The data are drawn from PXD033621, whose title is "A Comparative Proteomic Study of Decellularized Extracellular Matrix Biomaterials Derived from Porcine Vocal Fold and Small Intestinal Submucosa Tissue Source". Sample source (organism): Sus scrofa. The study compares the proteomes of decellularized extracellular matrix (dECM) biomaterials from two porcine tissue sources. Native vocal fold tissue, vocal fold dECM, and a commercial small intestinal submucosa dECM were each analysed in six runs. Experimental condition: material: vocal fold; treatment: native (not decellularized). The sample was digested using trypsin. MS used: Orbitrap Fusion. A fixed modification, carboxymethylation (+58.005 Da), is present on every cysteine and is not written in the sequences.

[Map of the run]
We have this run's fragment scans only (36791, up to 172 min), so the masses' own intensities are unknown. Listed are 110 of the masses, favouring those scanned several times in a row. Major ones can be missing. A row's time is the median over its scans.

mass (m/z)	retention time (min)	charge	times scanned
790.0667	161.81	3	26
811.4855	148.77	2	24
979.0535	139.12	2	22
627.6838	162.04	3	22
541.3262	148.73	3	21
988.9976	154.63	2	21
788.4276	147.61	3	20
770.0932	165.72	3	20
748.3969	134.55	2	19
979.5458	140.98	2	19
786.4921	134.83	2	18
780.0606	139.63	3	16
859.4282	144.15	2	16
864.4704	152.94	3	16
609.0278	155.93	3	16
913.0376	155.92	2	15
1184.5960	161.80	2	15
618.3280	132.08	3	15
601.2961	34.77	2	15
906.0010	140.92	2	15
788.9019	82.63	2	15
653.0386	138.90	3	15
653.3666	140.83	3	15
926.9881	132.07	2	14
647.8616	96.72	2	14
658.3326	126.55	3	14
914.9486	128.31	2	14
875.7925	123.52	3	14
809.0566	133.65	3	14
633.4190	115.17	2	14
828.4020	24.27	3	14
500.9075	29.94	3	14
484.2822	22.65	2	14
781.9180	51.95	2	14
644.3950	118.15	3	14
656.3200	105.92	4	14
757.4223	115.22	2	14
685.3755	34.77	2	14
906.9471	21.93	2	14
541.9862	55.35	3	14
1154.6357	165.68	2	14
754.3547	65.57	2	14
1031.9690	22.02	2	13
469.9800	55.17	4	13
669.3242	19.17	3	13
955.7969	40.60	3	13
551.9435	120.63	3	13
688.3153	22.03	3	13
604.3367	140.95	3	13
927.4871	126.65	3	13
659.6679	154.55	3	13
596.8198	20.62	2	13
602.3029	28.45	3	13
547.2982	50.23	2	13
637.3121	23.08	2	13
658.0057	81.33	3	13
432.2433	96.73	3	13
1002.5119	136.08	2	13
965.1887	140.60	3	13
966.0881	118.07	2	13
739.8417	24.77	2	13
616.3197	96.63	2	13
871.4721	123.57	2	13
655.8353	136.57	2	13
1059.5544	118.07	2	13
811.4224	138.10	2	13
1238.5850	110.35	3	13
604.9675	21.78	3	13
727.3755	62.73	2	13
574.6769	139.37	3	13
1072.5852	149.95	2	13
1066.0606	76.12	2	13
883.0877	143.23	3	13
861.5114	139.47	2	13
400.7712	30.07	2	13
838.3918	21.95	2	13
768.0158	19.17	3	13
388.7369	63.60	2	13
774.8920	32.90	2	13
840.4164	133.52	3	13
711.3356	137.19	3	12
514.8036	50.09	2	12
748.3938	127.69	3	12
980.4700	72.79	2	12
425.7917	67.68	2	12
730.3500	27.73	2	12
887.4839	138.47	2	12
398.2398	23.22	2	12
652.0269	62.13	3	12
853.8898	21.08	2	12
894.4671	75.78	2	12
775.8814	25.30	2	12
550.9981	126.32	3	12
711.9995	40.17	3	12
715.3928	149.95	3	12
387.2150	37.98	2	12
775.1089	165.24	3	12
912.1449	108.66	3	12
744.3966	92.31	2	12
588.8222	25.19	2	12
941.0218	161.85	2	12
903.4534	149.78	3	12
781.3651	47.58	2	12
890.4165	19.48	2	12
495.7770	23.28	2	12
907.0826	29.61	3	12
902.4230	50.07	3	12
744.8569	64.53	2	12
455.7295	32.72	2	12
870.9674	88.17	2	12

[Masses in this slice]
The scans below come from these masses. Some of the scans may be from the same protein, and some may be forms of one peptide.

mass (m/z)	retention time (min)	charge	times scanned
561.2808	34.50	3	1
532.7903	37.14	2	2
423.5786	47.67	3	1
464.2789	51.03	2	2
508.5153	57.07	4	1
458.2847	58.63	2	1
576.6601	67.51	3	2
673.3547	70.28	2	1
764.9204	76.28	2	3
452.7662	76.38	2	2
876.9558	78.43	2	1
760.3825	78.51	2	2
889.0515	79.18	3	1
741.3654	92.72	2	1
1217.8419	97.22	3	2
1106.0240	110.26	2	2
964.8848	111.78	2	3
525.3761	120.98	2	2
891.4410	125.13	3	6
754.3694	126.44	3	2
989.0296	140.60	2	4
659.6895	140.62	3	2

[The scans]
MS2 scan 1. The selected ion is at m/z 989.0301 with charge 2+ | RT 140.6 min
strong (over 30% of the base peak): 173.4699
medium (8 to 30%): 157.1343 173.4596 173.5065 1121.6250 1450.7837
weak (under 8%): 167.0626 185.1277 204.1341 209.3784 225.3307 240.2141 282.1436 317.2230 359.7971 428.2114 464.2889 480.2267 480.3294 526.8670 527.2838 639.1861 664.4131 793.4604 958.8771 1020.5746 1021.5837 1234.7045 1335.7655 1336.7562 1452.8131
Candidates:
1) AIENVDTLTNLESLFLGK (confidence 0.99)
Annotated peaks: 157.1343: a2+; 185.1277: b2+; 204.1341: y2+; 317.2230: y3+; 428.2114: b4+; 464.2889: y4+; 527.2838: b5+; 664.4131: y6+; 793.4604: y7+; 1020.5746: y9+; 1021.5837: y9+ isotope; 1121.6250: y10+; 1234.7045: y11+; 1335.7655: y12+; 1450.7837: y13+

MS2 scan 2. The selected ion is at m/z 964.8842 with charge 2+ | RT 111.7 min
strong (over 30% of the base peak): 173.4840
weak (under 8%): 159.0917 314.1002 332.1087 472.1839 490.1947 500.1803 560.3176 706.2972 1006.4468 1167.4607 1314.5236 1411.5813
Candidates:
1) ESDWPFCSDEDWNIK (confidence 0.90)
Annotated peaks: 159.0917: W immonium; 314.1002: b3-H2O+; 332.1087: b3+; 500.1803: b4-H2O+; 560.3176: y4+; 706.2972: y11++; 1006.4468: y8+; 1167.4607: y9+; 1314.5236: y10+; 1411.5813: y11+

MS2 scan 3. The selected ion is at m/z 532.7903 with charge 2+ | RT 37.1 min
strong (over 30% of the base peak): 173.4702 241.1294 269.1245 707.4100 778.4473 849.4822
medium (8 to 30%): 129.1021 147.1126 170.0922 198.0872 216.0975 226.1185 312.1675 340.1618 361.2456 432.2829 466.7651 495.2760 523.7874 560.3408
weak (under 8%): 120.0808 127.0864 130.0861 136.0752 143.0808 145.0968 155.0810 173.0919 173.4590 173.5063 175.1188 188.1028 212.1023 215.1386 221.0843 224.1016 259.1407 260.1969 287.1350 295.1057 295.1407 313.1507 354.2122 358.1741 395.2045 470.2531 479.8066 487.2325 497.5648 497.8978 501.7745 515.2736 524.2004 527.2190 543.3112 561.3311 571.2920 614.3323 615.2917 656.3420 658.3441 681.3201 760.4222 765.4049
Candidates:
1) GGTAAFQATLK (confidence 0.99)
Annotated peaks: 120.0808: F immonium; 129.1021: y1-H2O+; 130.0861: y1-NH3+; 143.0808: internal-AA; 145.0968: internal-TA-CO; 147.1126: y1+; 155.0810: internal-TA-H2O; 173.0919: internal-TA; 188.1028: a3+; 198.0872: b3-H2O+; 215.1386: internal-TL; 216.0975: b3+; 259.1407: a4+; 260.1969: y2+; 269.1245: b4-H2O+; 287.1350: b4+; 340.1618: b5-H2O+; 354.2122: y6++; 358.1741: b5+; 361.2456: y3+; 432.2829: y4+; 466.7651: y9-H2O++; 487.2325: b6-H2O+; 495.2760: y10-H2O++; 523.7874: prec-H2O++; 543.3112: y5-NH3+; 560.3408: y5+; 615.2917: b7-H2O+; 707.4100: y6+; 778.4473: y7+; 849.4822: y8+

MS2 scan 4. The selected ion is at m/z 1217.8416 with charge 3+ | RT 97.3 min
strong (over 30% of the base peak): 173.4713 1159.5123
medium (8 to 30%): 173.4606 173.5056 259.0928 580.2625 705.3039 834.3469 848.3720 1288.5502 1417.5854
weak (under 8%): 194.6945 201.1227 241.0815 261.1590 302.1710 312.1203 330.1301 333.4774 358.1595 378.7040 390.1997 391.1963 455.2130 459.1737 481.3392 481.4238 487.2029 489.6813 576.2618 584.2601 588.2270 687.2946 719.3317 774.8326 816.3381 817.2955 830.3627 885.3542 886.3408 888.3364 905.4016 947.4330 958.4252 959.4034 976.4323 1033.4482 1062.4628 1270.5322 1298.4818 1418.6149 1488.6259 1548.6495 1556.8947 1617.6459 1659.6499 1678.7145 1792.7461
Candidates:
1) FLESGGQEGAGGDDDLEDLEEAEEPDLEEDADQK (confidence 0.99)
Annotated peaks: 241.0815: internal-EE-H2O; 259.0928: internal-EE; 261.1590: b2+; 312.1203: internal-EEA-H2O; 330.1301: internal-EEA; 358.1595: internal-DLE; 390.1997: b3+; 455.2130: internal-EPDL; 459.1737: internal-DDDL; 487.2029: internal-EDLE; 576.2618: y5+; 580.2625: y10++; 687.2946: y6-H2O+; 705.3039: y6+; 719.3317: b7+; 816.3381: y7-H2O+; 830.3627: b8-H2O+; 834.3469: y7+; 848.3720: b8+; 905.4016: b9+; 947.4330: y8+; 958.4252: b10-H2O+; 959.4034: b10-NH3+; 976.4323: b10+; 1033.4482: b11+; 1062.4628: y9+; 1159.5123: y10+; 1270.5322: y11-H2O+; 1288.5502: y11+; 1417.5854: y12+; 1488.6259: y13+; 1548.6495: b16+; 1617.6459: y14+; 1659.6499: b17-H2O+; 1792.7461: b18+

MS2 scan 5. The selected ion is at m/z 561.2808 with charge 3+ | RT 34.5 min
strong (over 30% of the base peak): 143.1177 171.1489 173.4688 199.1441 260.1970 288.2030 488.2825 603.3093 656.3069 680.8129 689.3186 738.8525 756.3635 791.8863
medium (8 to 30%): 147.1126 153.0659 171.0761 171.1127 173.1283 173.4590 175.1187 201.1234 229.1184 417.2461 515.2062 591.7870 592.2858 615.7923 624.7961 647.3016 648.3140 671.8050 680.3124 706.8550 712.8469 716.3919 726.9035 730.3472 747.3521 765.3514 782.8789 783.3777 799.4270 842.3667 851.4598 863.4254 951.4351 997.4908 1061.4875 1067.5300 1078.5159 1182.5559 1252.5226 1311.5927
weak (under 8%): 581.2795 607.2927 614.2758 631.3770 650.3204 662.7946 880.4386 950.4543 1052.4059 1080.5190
Candidates:
1) VASLEDSEGYKQDLK (confidence 0.99)
Annotated peaks: 143.1177: a2+; 147.1126: y1+; 171.1127: b2+; 260.1970: y2+; 581.2795: b11-H2O++; 591.7870: y10++; 592.2858: y10++ isotope; 631.3770: y5+; 647.3016: y11-H2O++; 656.3069: y11++; 712.8469: y12++; 747.3521: y13-H2O++; 756.3635: y13++; 782.8789: y14-H2O++; 783.3777: y14-NH3++; 791.8863: y14++; 851.4598: y7+; 1067.5300: y9+; 1182.5559: y10+; 1311.5927: y11+

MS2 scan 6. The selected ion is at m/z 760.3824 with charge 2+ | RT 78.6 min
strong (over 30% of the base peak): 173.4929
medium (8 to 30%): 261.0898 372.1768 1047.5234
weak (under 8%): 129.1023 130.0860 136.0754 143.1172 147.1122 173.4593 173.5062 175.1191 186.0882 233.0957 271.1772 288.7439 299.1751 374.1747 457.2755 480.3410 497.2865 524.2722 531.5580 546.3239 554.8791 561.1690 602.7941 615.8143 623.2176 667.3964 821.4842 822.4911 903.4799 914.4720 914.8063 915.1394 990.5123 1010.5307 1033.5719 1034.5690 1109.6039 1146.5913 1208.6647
Candidates:
1) VCIVGSGNWGSAIAK (confidence 0.99)
Annotated peaks: 129.1023: y1-H2O+; 130.0860: y1-NH3+; 147.1122: y1+; 233.0957: a2+; 261.0898: b2+; 374.1747: b3+; 524.2722: y11++; 546.3239: y6+; 903.4799: y9+; 990.5123: y10+; 1047.5234: y11+; 1146.5913: y12+

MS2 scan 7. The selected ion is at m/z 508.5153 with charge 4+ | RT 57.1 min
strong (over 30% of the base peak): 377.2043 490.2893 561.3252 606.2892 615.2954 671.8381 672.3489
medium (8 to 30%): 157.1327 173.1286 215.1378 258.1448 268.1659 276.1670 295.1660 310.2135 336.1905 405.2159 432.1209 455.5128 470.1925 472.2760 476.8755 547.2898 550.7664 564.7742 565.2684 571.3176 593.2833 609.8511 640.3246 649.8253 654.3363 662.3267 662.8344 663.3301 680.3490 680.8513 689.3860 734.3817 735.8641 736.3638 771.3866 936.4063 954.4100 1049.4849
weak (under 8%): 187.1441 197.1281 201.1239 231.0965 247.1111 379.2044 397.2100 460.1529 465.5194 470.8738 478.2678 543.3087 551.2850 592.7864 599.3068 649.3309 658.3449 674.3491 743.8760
Candidates:
1) FKEAADSEHLTLQALTEK (confidence 0.99)
Annotated peaks: 187.1441: internal-LT-CO; 197.1281: internal-LT-H2O; 215.1378: internal-LT; 231.0965: internal-TE; 258.1448: y2-H2O+; 336.1905: y6-H2O++; 377.2043: y3+; 405.2159: b3+; 472.2760: y4-H2O+; 490.2893: y4+; 547.2898: b5+; 561.3252: y5+; 564.7742: b10++; 606.2892: b11-H2O++; 615.2954: b11++; 662.8344: b12-H2O++; 663.3301: b12-NH3++; 671.8381: b12++; 689.3860: y6+; 735.8641: b13++; 736.3638: b13++ isotope; 771.3866: b14++

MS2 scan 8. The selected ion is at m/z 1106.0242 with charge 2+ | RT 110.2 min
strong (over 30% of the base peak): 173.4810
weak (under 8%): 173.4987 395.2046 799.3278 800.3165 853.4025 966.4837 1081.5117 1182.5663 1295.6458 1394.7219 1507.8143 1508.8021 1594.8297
Candidates:
1) GGSDNDASLVITDLTLEDYGR (confidence 0.90)
Annotated peaks: 395.2046: y3+; 799.3278: b9-H2O+; 800.3165: b9-NH3+; 853.4025: y7+; 966.4837: y8+; 1081.5117: y9+; 1182.5663: y10+; 1295.6458: y11+; 1394.7219: y12+; 1507.8143: y13+; 1594.8297: y14+

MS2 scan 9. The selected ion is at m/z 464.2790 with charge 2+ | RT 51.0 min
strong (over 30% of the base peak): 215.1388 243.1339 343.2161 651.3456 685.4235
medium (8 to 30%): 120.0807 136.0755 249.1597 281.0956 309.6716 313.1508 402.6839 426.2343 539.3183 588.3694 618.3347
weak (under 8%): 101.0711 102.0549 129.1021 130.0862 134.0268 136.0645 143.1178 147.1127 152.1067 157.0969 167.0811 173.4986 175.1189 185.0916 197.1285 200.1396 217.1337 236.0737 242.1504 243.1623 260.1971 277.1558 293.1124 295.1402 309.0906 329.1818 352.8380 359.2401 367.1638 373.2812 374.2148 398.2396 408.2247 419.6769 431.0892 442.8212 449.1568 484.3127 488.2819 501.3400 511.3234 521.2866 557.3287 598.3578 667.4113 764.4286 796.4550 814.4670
Candidates:
1) LEPSQLLK (confidence 0.99)
Annotated peaks: 101.0711: Q immonium; 102.0549: E immonium; 129.1021: y1-H2O+; 130.0862: y1-NH3+; 147.1127: y1+; 157.0969: internal-PS-CO; 167.0811: internal-PS-H2O; 185.0916: internal-PS; 215.1388: a2+; 242.1504: internal-QL; 243.1339: b2+; 260.1971: y2+; 295.1402: internal-PSQ-H2O; 313.1508: internal-PSQ; 329.1818: internal-SQL; 343.2161: y6++; 373.2812: y3+; 426.2343: internal-PSQL; 484.3127: y4-NH3+; 501.3400: y4+; 539.3183: internal-PSQLL; 588.3694: y5+; 667.4113: y6-H2O+; 685.4235: y6+; 796.4550: y7-H2O+; 814.4670: y7+
Apparently also in the isolation window: YLYEIAR, charge 2, m/z 464.25; its peaks: 175.1189: y1+; 277.1558: b2+; 359.2401: y3+; 488.2819: y4+; 651.3456: y5+; 764.4286: y6+

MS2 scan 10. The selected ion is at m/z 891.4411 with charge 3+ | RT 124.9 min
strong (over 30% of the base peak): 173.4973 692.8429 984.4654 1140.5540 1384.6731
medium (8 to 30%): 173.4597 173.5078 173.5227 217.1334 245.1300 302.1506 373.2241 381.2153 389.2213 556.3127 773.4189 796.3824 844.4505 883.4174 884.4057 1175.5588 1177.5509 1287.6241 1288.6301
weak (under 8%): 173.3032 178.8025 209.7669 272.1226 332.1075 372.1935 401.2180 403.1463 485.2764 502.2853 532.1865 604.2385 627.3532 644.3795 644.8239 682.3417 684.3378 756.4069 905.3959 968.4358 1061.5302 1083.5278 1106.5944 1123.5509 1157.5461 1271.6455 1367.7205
Candidates:
1) QFLLAAEATDDIPFGVTSNSDVFSK (confidence 0.99)
Annotated peaks: 217.1334: internal-PF-CO; 245.1300: internal-PF; 272.1226: internal-AAE; 302.1506: internal-PFG; 332.1075: internal-TDD; 372.1935: b3-NH3+; 381.2153: y3+; 389.2213: b3+; 401.2180: internal-PFGV; 403.1463: internal-ATDD; 485.2764: b4-NH3+; 556.3127: b5-NH3+; 627.3532: b6-NH3+; 644.3795: b6+; 682.3417: y6+; 684.3378: y13-NH3++; 692.8429: y13++; 773.4189: b7+; 796.3824: y7+; 844.4505: b8+; 883.4174: y8+; 984.4654: y9+; 1083.5278: y10+; 1140.5540: y11+; 1157.5461: b11-H2O+; 1175.5588: b11+; 1287.6241: y12+; 1288.6301: b12+; 1384.6731: y13+

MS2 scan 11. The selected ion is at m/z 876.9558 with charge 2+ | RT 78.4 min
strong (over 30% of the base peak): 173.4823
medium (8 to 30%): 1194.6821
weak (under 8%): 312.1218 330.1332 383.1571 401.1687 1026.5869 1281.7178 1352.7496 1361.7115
Candidates:
1) EEAAASPAPAADDLALLK (confidence 0.90)
Annotated peaks: 312.1218: b3-H2O+; 330.1332: b3+; 383.1571: b4-H2O+; 401.1687: b4+; 1026.5869: y10+; 1194.6821: y12+; 1281.7178: y13+; 1352.7496: y14+

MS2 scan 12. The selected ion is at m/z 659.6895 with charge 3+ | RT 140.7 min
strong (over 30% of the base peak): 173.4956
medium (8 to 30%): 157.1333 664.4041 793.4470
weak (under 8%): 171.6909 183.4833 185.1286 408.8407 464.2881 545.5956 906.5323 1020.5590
Same neutral mass as scan 1, at another charge and at about the same time. The peaks in common include that scan's b2+, y4+, y6+ and y7+.
Candidates:
1) AIENVDTLTNLESLFLGK (confidence 0.90)
Annotated peaks: 157.1333: a2+; 185.1286: b2+; 464.2881: y4+; 664.4041: y6+; 793.4470: y7+; 906.5323: y8+

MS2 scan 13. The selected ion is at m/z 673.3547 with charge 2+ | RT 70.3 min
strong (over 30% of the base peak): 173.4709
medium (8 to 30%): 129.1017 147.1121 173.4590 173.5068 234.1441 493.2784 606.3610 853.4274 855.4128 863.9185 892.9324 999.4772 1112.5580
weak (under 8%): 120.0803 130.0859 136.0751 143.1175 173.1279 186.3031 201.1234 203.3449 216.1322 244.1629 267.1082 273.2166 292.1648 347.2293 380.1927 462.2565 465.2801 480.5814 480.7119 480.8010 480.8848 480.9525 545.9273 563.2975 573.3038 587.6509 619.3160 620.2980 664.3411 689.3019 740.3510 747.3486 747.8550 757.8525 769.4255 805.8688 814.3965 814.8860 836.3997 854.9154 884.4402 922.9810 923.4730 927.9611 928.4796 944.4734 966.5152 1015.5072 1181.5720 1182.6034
Candidates: no peptide assigned

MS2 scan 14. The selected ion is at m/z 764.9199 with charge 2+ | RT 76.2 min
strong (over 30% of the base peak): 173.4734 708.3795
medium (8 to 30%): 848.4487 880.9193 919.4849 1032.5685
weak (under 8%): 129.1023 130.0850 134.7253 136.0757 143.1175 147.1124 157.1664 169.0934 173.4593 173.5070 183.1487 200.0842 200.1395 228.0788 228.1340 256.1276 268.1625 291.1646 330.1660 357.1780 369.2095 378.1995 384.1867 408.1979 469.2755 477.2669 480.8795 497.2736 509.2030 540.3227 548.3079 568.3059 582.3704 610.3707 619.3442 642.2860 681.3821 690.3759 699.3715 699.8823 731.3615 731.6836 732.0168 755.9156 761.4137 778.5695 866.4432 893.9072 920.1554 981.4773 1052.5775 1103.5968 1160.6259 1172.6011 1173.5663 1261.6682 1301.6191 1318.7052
Candidates:
1) IPGTGALASAAAAVSGSK (confidence 0.99)
Annotated peaks: 129.1023: y1-H2O+; 130.0850: y1-NH3+; 147.1124: y1+; 183.1487: a2+; 256.1276: internal-PGT; 268.1625: b3+; 291.1646: y3+; 369.2095: b4+; 378.1995: y4+; 384.1867: internal-PGTGA; 469.2755: a6+; 477.2669: y5+; 497.2736: b6+; 548.3079: y6+; 619.3442: y7+; 681.3821: b8+; 690.3759: y8+; 699.3715: y17-H2O++; 708.3795: y17++; 755.9156: prec-H2O++; 761.4137: y9+; 848.4487: y10+; 919.4849: y11+; 1032.5685: y12+; 1052.5775: b13+; 1103.5968: y13+; 1160.6259: y14+; 1261.6682: y15+; 1318.7052: y16+

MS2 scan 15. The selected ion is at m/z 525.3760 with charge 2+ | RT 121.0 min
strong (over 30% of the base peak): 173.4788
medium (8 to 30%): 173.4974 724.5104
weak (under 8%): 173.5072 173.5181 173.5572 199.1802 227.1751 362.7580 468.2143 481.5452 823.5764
Candidates:
1) ILVPLILLR (confidence 0.90)
Annotated peaks: 199.1802: a2+; 227.1751: b2+; 362.7580: y6++; 724.5104: y6+; 823.5764: y7+

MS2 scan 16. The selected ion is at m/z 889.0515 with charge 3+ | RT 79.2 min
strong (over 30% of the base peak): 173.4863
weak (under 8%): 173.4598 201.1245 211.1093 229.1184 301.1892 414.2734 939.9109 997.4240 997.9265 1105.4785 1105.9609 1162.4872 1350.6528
Candidates:
1) EVINSEDGSDCGGTDVEFAHMLPGK (confidence 0.90)
Annotated peaks: 201.1245: a2+; 211.1093: b2-H2O+; 229.1184: b2+; 301.1892: y3+; 414.2734: y4+; 939.9109: y18++; 997.4240: y19++; 997.9265: y19++ isotope; 1162.4872: y22++

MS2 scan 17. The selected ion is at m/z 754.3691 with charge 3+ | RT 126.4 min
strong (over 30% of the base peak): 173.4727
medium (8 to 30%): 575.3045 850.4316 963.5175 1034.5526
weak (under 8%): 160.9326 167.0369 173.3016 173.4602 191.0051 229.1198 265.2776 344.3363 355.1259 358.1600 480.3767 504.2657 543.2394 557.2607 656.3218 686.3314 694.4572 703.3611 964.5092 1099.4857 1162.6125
Candidates: none found

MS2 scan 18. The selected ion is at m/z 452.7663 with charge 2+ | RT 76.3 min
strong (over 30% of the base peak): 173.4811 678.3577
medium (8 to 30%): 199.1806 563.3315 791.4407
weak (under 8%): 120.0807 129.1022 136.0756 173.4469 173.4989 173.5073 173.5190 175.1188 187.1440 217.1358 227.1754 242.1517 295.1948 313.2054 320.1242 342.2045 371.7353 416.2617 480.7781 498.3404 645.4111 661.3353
Candidates:
1) LIDFGLAR (confidence 0.90)
2) ILDFGLAR (confidence 0.05)
Annotated peaks (best match): 120.0807: F immonium; 175.1188: y1+; 199.1806: a2+; 227.1754: b2+; 242.1517: internal-GLA; 320.1242: internal-DFG; 342.2045: b3+; 416.2617: y4+; 563.3315: y5+; 661.3353: y6-NH3+; 678.3577: y6+; 791.4407: y7+

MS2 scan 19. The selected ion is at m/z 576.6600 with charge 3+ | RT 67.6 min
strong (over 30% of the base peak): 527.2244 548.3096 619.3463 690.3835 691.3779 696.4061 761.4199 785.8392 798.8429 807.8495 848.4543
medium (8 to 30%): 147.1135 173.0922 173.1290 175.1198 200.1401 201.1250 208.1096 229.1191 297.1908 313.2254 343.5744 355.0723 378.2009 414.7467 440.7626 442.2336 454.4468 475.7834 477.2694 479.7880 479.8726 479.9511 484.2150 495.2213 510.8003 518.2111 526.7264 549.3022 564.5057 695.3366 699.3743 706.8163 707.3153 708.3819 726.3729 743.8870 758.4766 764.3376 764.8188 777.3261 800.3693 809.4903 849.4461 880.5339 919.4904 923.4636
Against scan 14, the neutral mass is about 199.13 Da heavier. Recurring here: scan 14's y5+, y6+, y7+, y8+, y9+, y10+, y11+ and y17++. Shifted by that mass: that scan's b6+ to 696.4061 (b8+ here), b8+ to 880.5339 (b10+ here).
Candidates:
1) AKIPGTGALASAAAAVSGSK (confidence 0.99)
Annotated peaks: 147.1135: y1+; 200.1401: b2+; 313.2254: b3+; 378.2009: y4+; 440.7626: b10++; 477.2694: y5+; 510.8003: b12-H2O++; 548.3096: y6+; 619.3463: y7+; 690.3835: y8+; 696.4061: b8+; 699.3743: y17-H2O++; 708.3819: y17++; 761.4199: y9+; 809.4903: b9+; 848.4543: y10+; 880.5339: b10+; 919.4904: y11+

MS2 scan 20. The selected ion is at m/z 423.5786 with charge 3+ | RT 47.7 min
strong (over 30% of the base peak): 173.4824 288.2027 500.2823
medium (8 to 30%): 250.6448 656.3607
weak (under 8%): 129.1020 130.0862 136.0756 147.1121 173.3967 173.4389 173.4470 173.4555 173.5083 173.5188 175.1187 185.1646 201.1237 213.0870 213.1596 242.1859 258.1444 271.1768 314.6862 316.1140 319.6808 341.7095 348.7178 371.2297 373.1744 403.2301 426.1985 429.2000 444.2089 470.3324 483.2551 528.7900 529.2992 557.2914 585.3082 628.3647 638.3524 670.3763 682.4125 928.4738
Candidates:
1) VLKEDALPDLR (confidence 0.99)
Annotated peaks: 175.1187: y1+; 185.1646: a2+; 213.0870: internal-PD; 213.1596: b2+; 242.1859: internal-LK; 250.6448: y4++; 258.1444: internal-KE; 271.1768: y2-NH3+; 288.2027: y2+; 316.1140: internal-EDA; 319.6808: b6-H2O++; 371.2297: internal-LKE; 373.1744: internal-KED; 403.2301: y3+; 429.2000: internal-EDAL; 444.2089: internal-KEDA; 483.2551: y4-NH3+; 500.2823: y4+; 528.7900: y9++; 628.3647: a6+; 638.3524: b6-H2O+; 656.3607: b6+; 928.4738: y8+

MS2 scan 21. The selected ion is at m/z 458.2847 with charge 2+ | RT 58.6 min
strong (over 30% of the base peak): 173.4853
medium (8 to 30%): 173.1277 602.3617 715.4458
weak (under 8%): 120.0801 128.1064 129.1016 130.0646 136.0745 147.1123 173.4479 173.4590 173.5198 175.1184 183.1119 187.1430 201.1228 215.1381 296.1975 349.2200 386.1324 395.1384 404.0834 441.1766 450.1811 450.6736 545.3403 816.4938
Candidates:
1) VTLGSGLLR (confidence 0.99)
Annotated peaks: 173.1277: a2+; 175.1184: y1+; 183.1119: b2-H2O+; 201.1228: b2+; 296.1975: b3-H2O+; 349.2200: y7-H2O++; 545.3403: y5+; 602.3617: y6+; 715.4458: y7+; 816.4938: y8+

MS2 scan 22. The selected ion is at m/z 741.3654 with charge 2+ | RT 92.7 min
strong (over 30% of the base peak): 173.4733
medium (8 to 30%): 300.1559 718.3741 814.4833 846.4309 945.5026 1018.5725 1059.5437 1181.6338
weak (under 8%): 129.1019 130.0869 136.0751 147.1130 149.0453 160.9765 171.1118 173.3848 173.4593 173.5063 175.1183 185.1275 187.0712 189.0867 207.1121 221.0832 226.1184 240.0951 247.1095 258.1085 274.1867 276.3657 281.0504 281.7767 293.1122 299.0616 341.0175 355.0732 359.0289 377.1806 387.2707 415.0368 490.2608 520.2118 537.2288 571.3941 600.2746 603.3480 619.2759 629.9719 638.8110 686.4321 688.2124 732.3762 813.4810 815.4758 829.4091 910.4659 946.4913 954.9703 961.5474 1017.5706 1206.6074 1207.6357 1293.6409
Candidates:
1) STSFNVQDLLSDR (confidence 0.99)
Annotated peaks: 175.1183: y1+; 189.0867: b2+; 258.1085: b3-H2O+; 377.1806: y3+; 490.2608: y4+; 537.2288: b5+; 603.3480: y5+; 619.2759: b6-NH3+; 638.8110: y11-NH3++; 718.3741: y6+; 829.4091: y7-NH3+; 846.4309: y7+; 945.5026: y8+; 1059.5437: y9+; 1206.6074: y10+; 1293.6409: y11+

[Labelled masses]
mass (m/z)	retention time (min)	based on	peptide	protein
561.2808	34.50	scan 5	VASLEDSEGYKQDLK	Cytoskeleton-associated protein 4 (A0A480YZR2)
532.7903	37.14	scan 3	GGTAAFQATLK	Ig-like domain-containing protein (A0A5G2QM05)
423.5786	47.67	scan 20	VLKEDALPDLR	BSG
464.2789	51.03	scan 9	LEPSQLLK	Ig-like domain-containing protein (A0A5G2QM05)
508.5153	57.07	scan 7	FKEAADSEHLTLQALTEK	Cytoskeleton-associated protein 4 (A0A480YZR2)
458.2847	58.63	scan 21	VTLGSGLLR	Plectin isoform X1-like (A0A480PNR4)
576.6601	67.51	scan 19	AKIPGTGALASAAAAVSGSK	Reticulon (A0A8D0SI89)
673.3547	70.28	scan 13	unassigned	-
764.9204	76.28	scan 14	IPGTGALASAAAAVSGSK	Reticulon (A0A8D0SI89)
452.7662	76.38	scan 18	LIDFGLAR	Myosin light chain kinase, smooth muscle (A0A8D1CAG3)
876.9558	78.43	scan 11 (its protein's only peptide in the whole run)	EEAAASPAPAADDLALLK	Metadherin (A0A8D1ZAQ0) (rests on one peptide)
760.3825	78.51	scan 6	VCIVGSGNWGSAIAK	Glycerol-3-phosphate dehydrogenase [NAD(+)] (A0A8D1GPN9)
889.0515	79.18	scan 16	EVINSEDGSDCGGTDVEFAHMLPGK	Fibrinogen alpha chain (A0A8D1JIP8)
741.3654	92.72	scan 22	STSFNVQDLLSDR	Myosin light chain kinase, smooth muscle (A0A8D1CAG3)
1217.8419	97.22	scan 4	FLESGGQEGAGGDDDLEDLEEAEEPDLEEDADQK	Protein disulfide-isomerase (A0A8D0VI39)
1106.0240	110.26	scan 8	GGSDNDASLVITDLTLEDYGR	HAPLN1
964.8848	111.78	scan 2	ESDWPFCSDEDWNIK	Fibrinogen alpha chain (A0A8D1JIP8)
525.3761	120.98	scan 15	ILVPLILLR	Bcl-2 Bcl-2 homology region 1-3 domain-containing protein (A0A8D0NLX7)
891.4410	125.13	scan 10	QFLLAAEATDDIPFGVTSNSDVFSK	Protein disulfide-isomerase (A0A8D0VI39)
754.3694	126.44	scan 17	unassigned	-
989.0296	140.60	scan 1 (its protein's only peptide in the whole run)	AIENVDTLTNLESLFLGK	Protein phosphatase 1 regulatory subunit 7 (A0A8D1WKB8) (rests on one peptide)
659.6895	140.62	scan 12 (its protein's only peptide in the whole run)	AIENVDTLTNLESLFLGK	Protein phosphatase 1 regulatory subunit 7 (A0A8D1WKB8) (rests on one peptide)

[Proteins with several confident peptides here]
- Scans 2 and 16: 2 peptides of Fibrinogen alpha chain (A0A8D1JIP8). These scans cover residues 50-64 and 546-570 of its 923 residues.
- Scans 3 and 9: 2 peptides of Ig-like domain-containing protein (A0A5G2QM05). These scans cover residues 264-271 and 459-469 of its 545 residues.
- Scans 4 and 10: 2 peptides of Protein disulfide-isomerase (A0A8D0VI39). These scans cover residues 168-192 and 466-499 of its 505 residues.
- Scans 5 and 7: 2 peptides of Cytoskeleton-associated protein 4 (A0A480YZR2). These scans cover residues 264-278 and 329-346 of its 592 residues.
- Scans 14 and 19: 2 peptides of Reticulon (A0A8D0SI89). These scans cover residues 504-523 of its 527 residues.
- Scans 18 and 22: 2 peptides of Myosin light chain kinase, smooth muscle (A0A8D1CAG3). These scans cover residues 1469-1481 and 1686-1693 of its 1999 residues.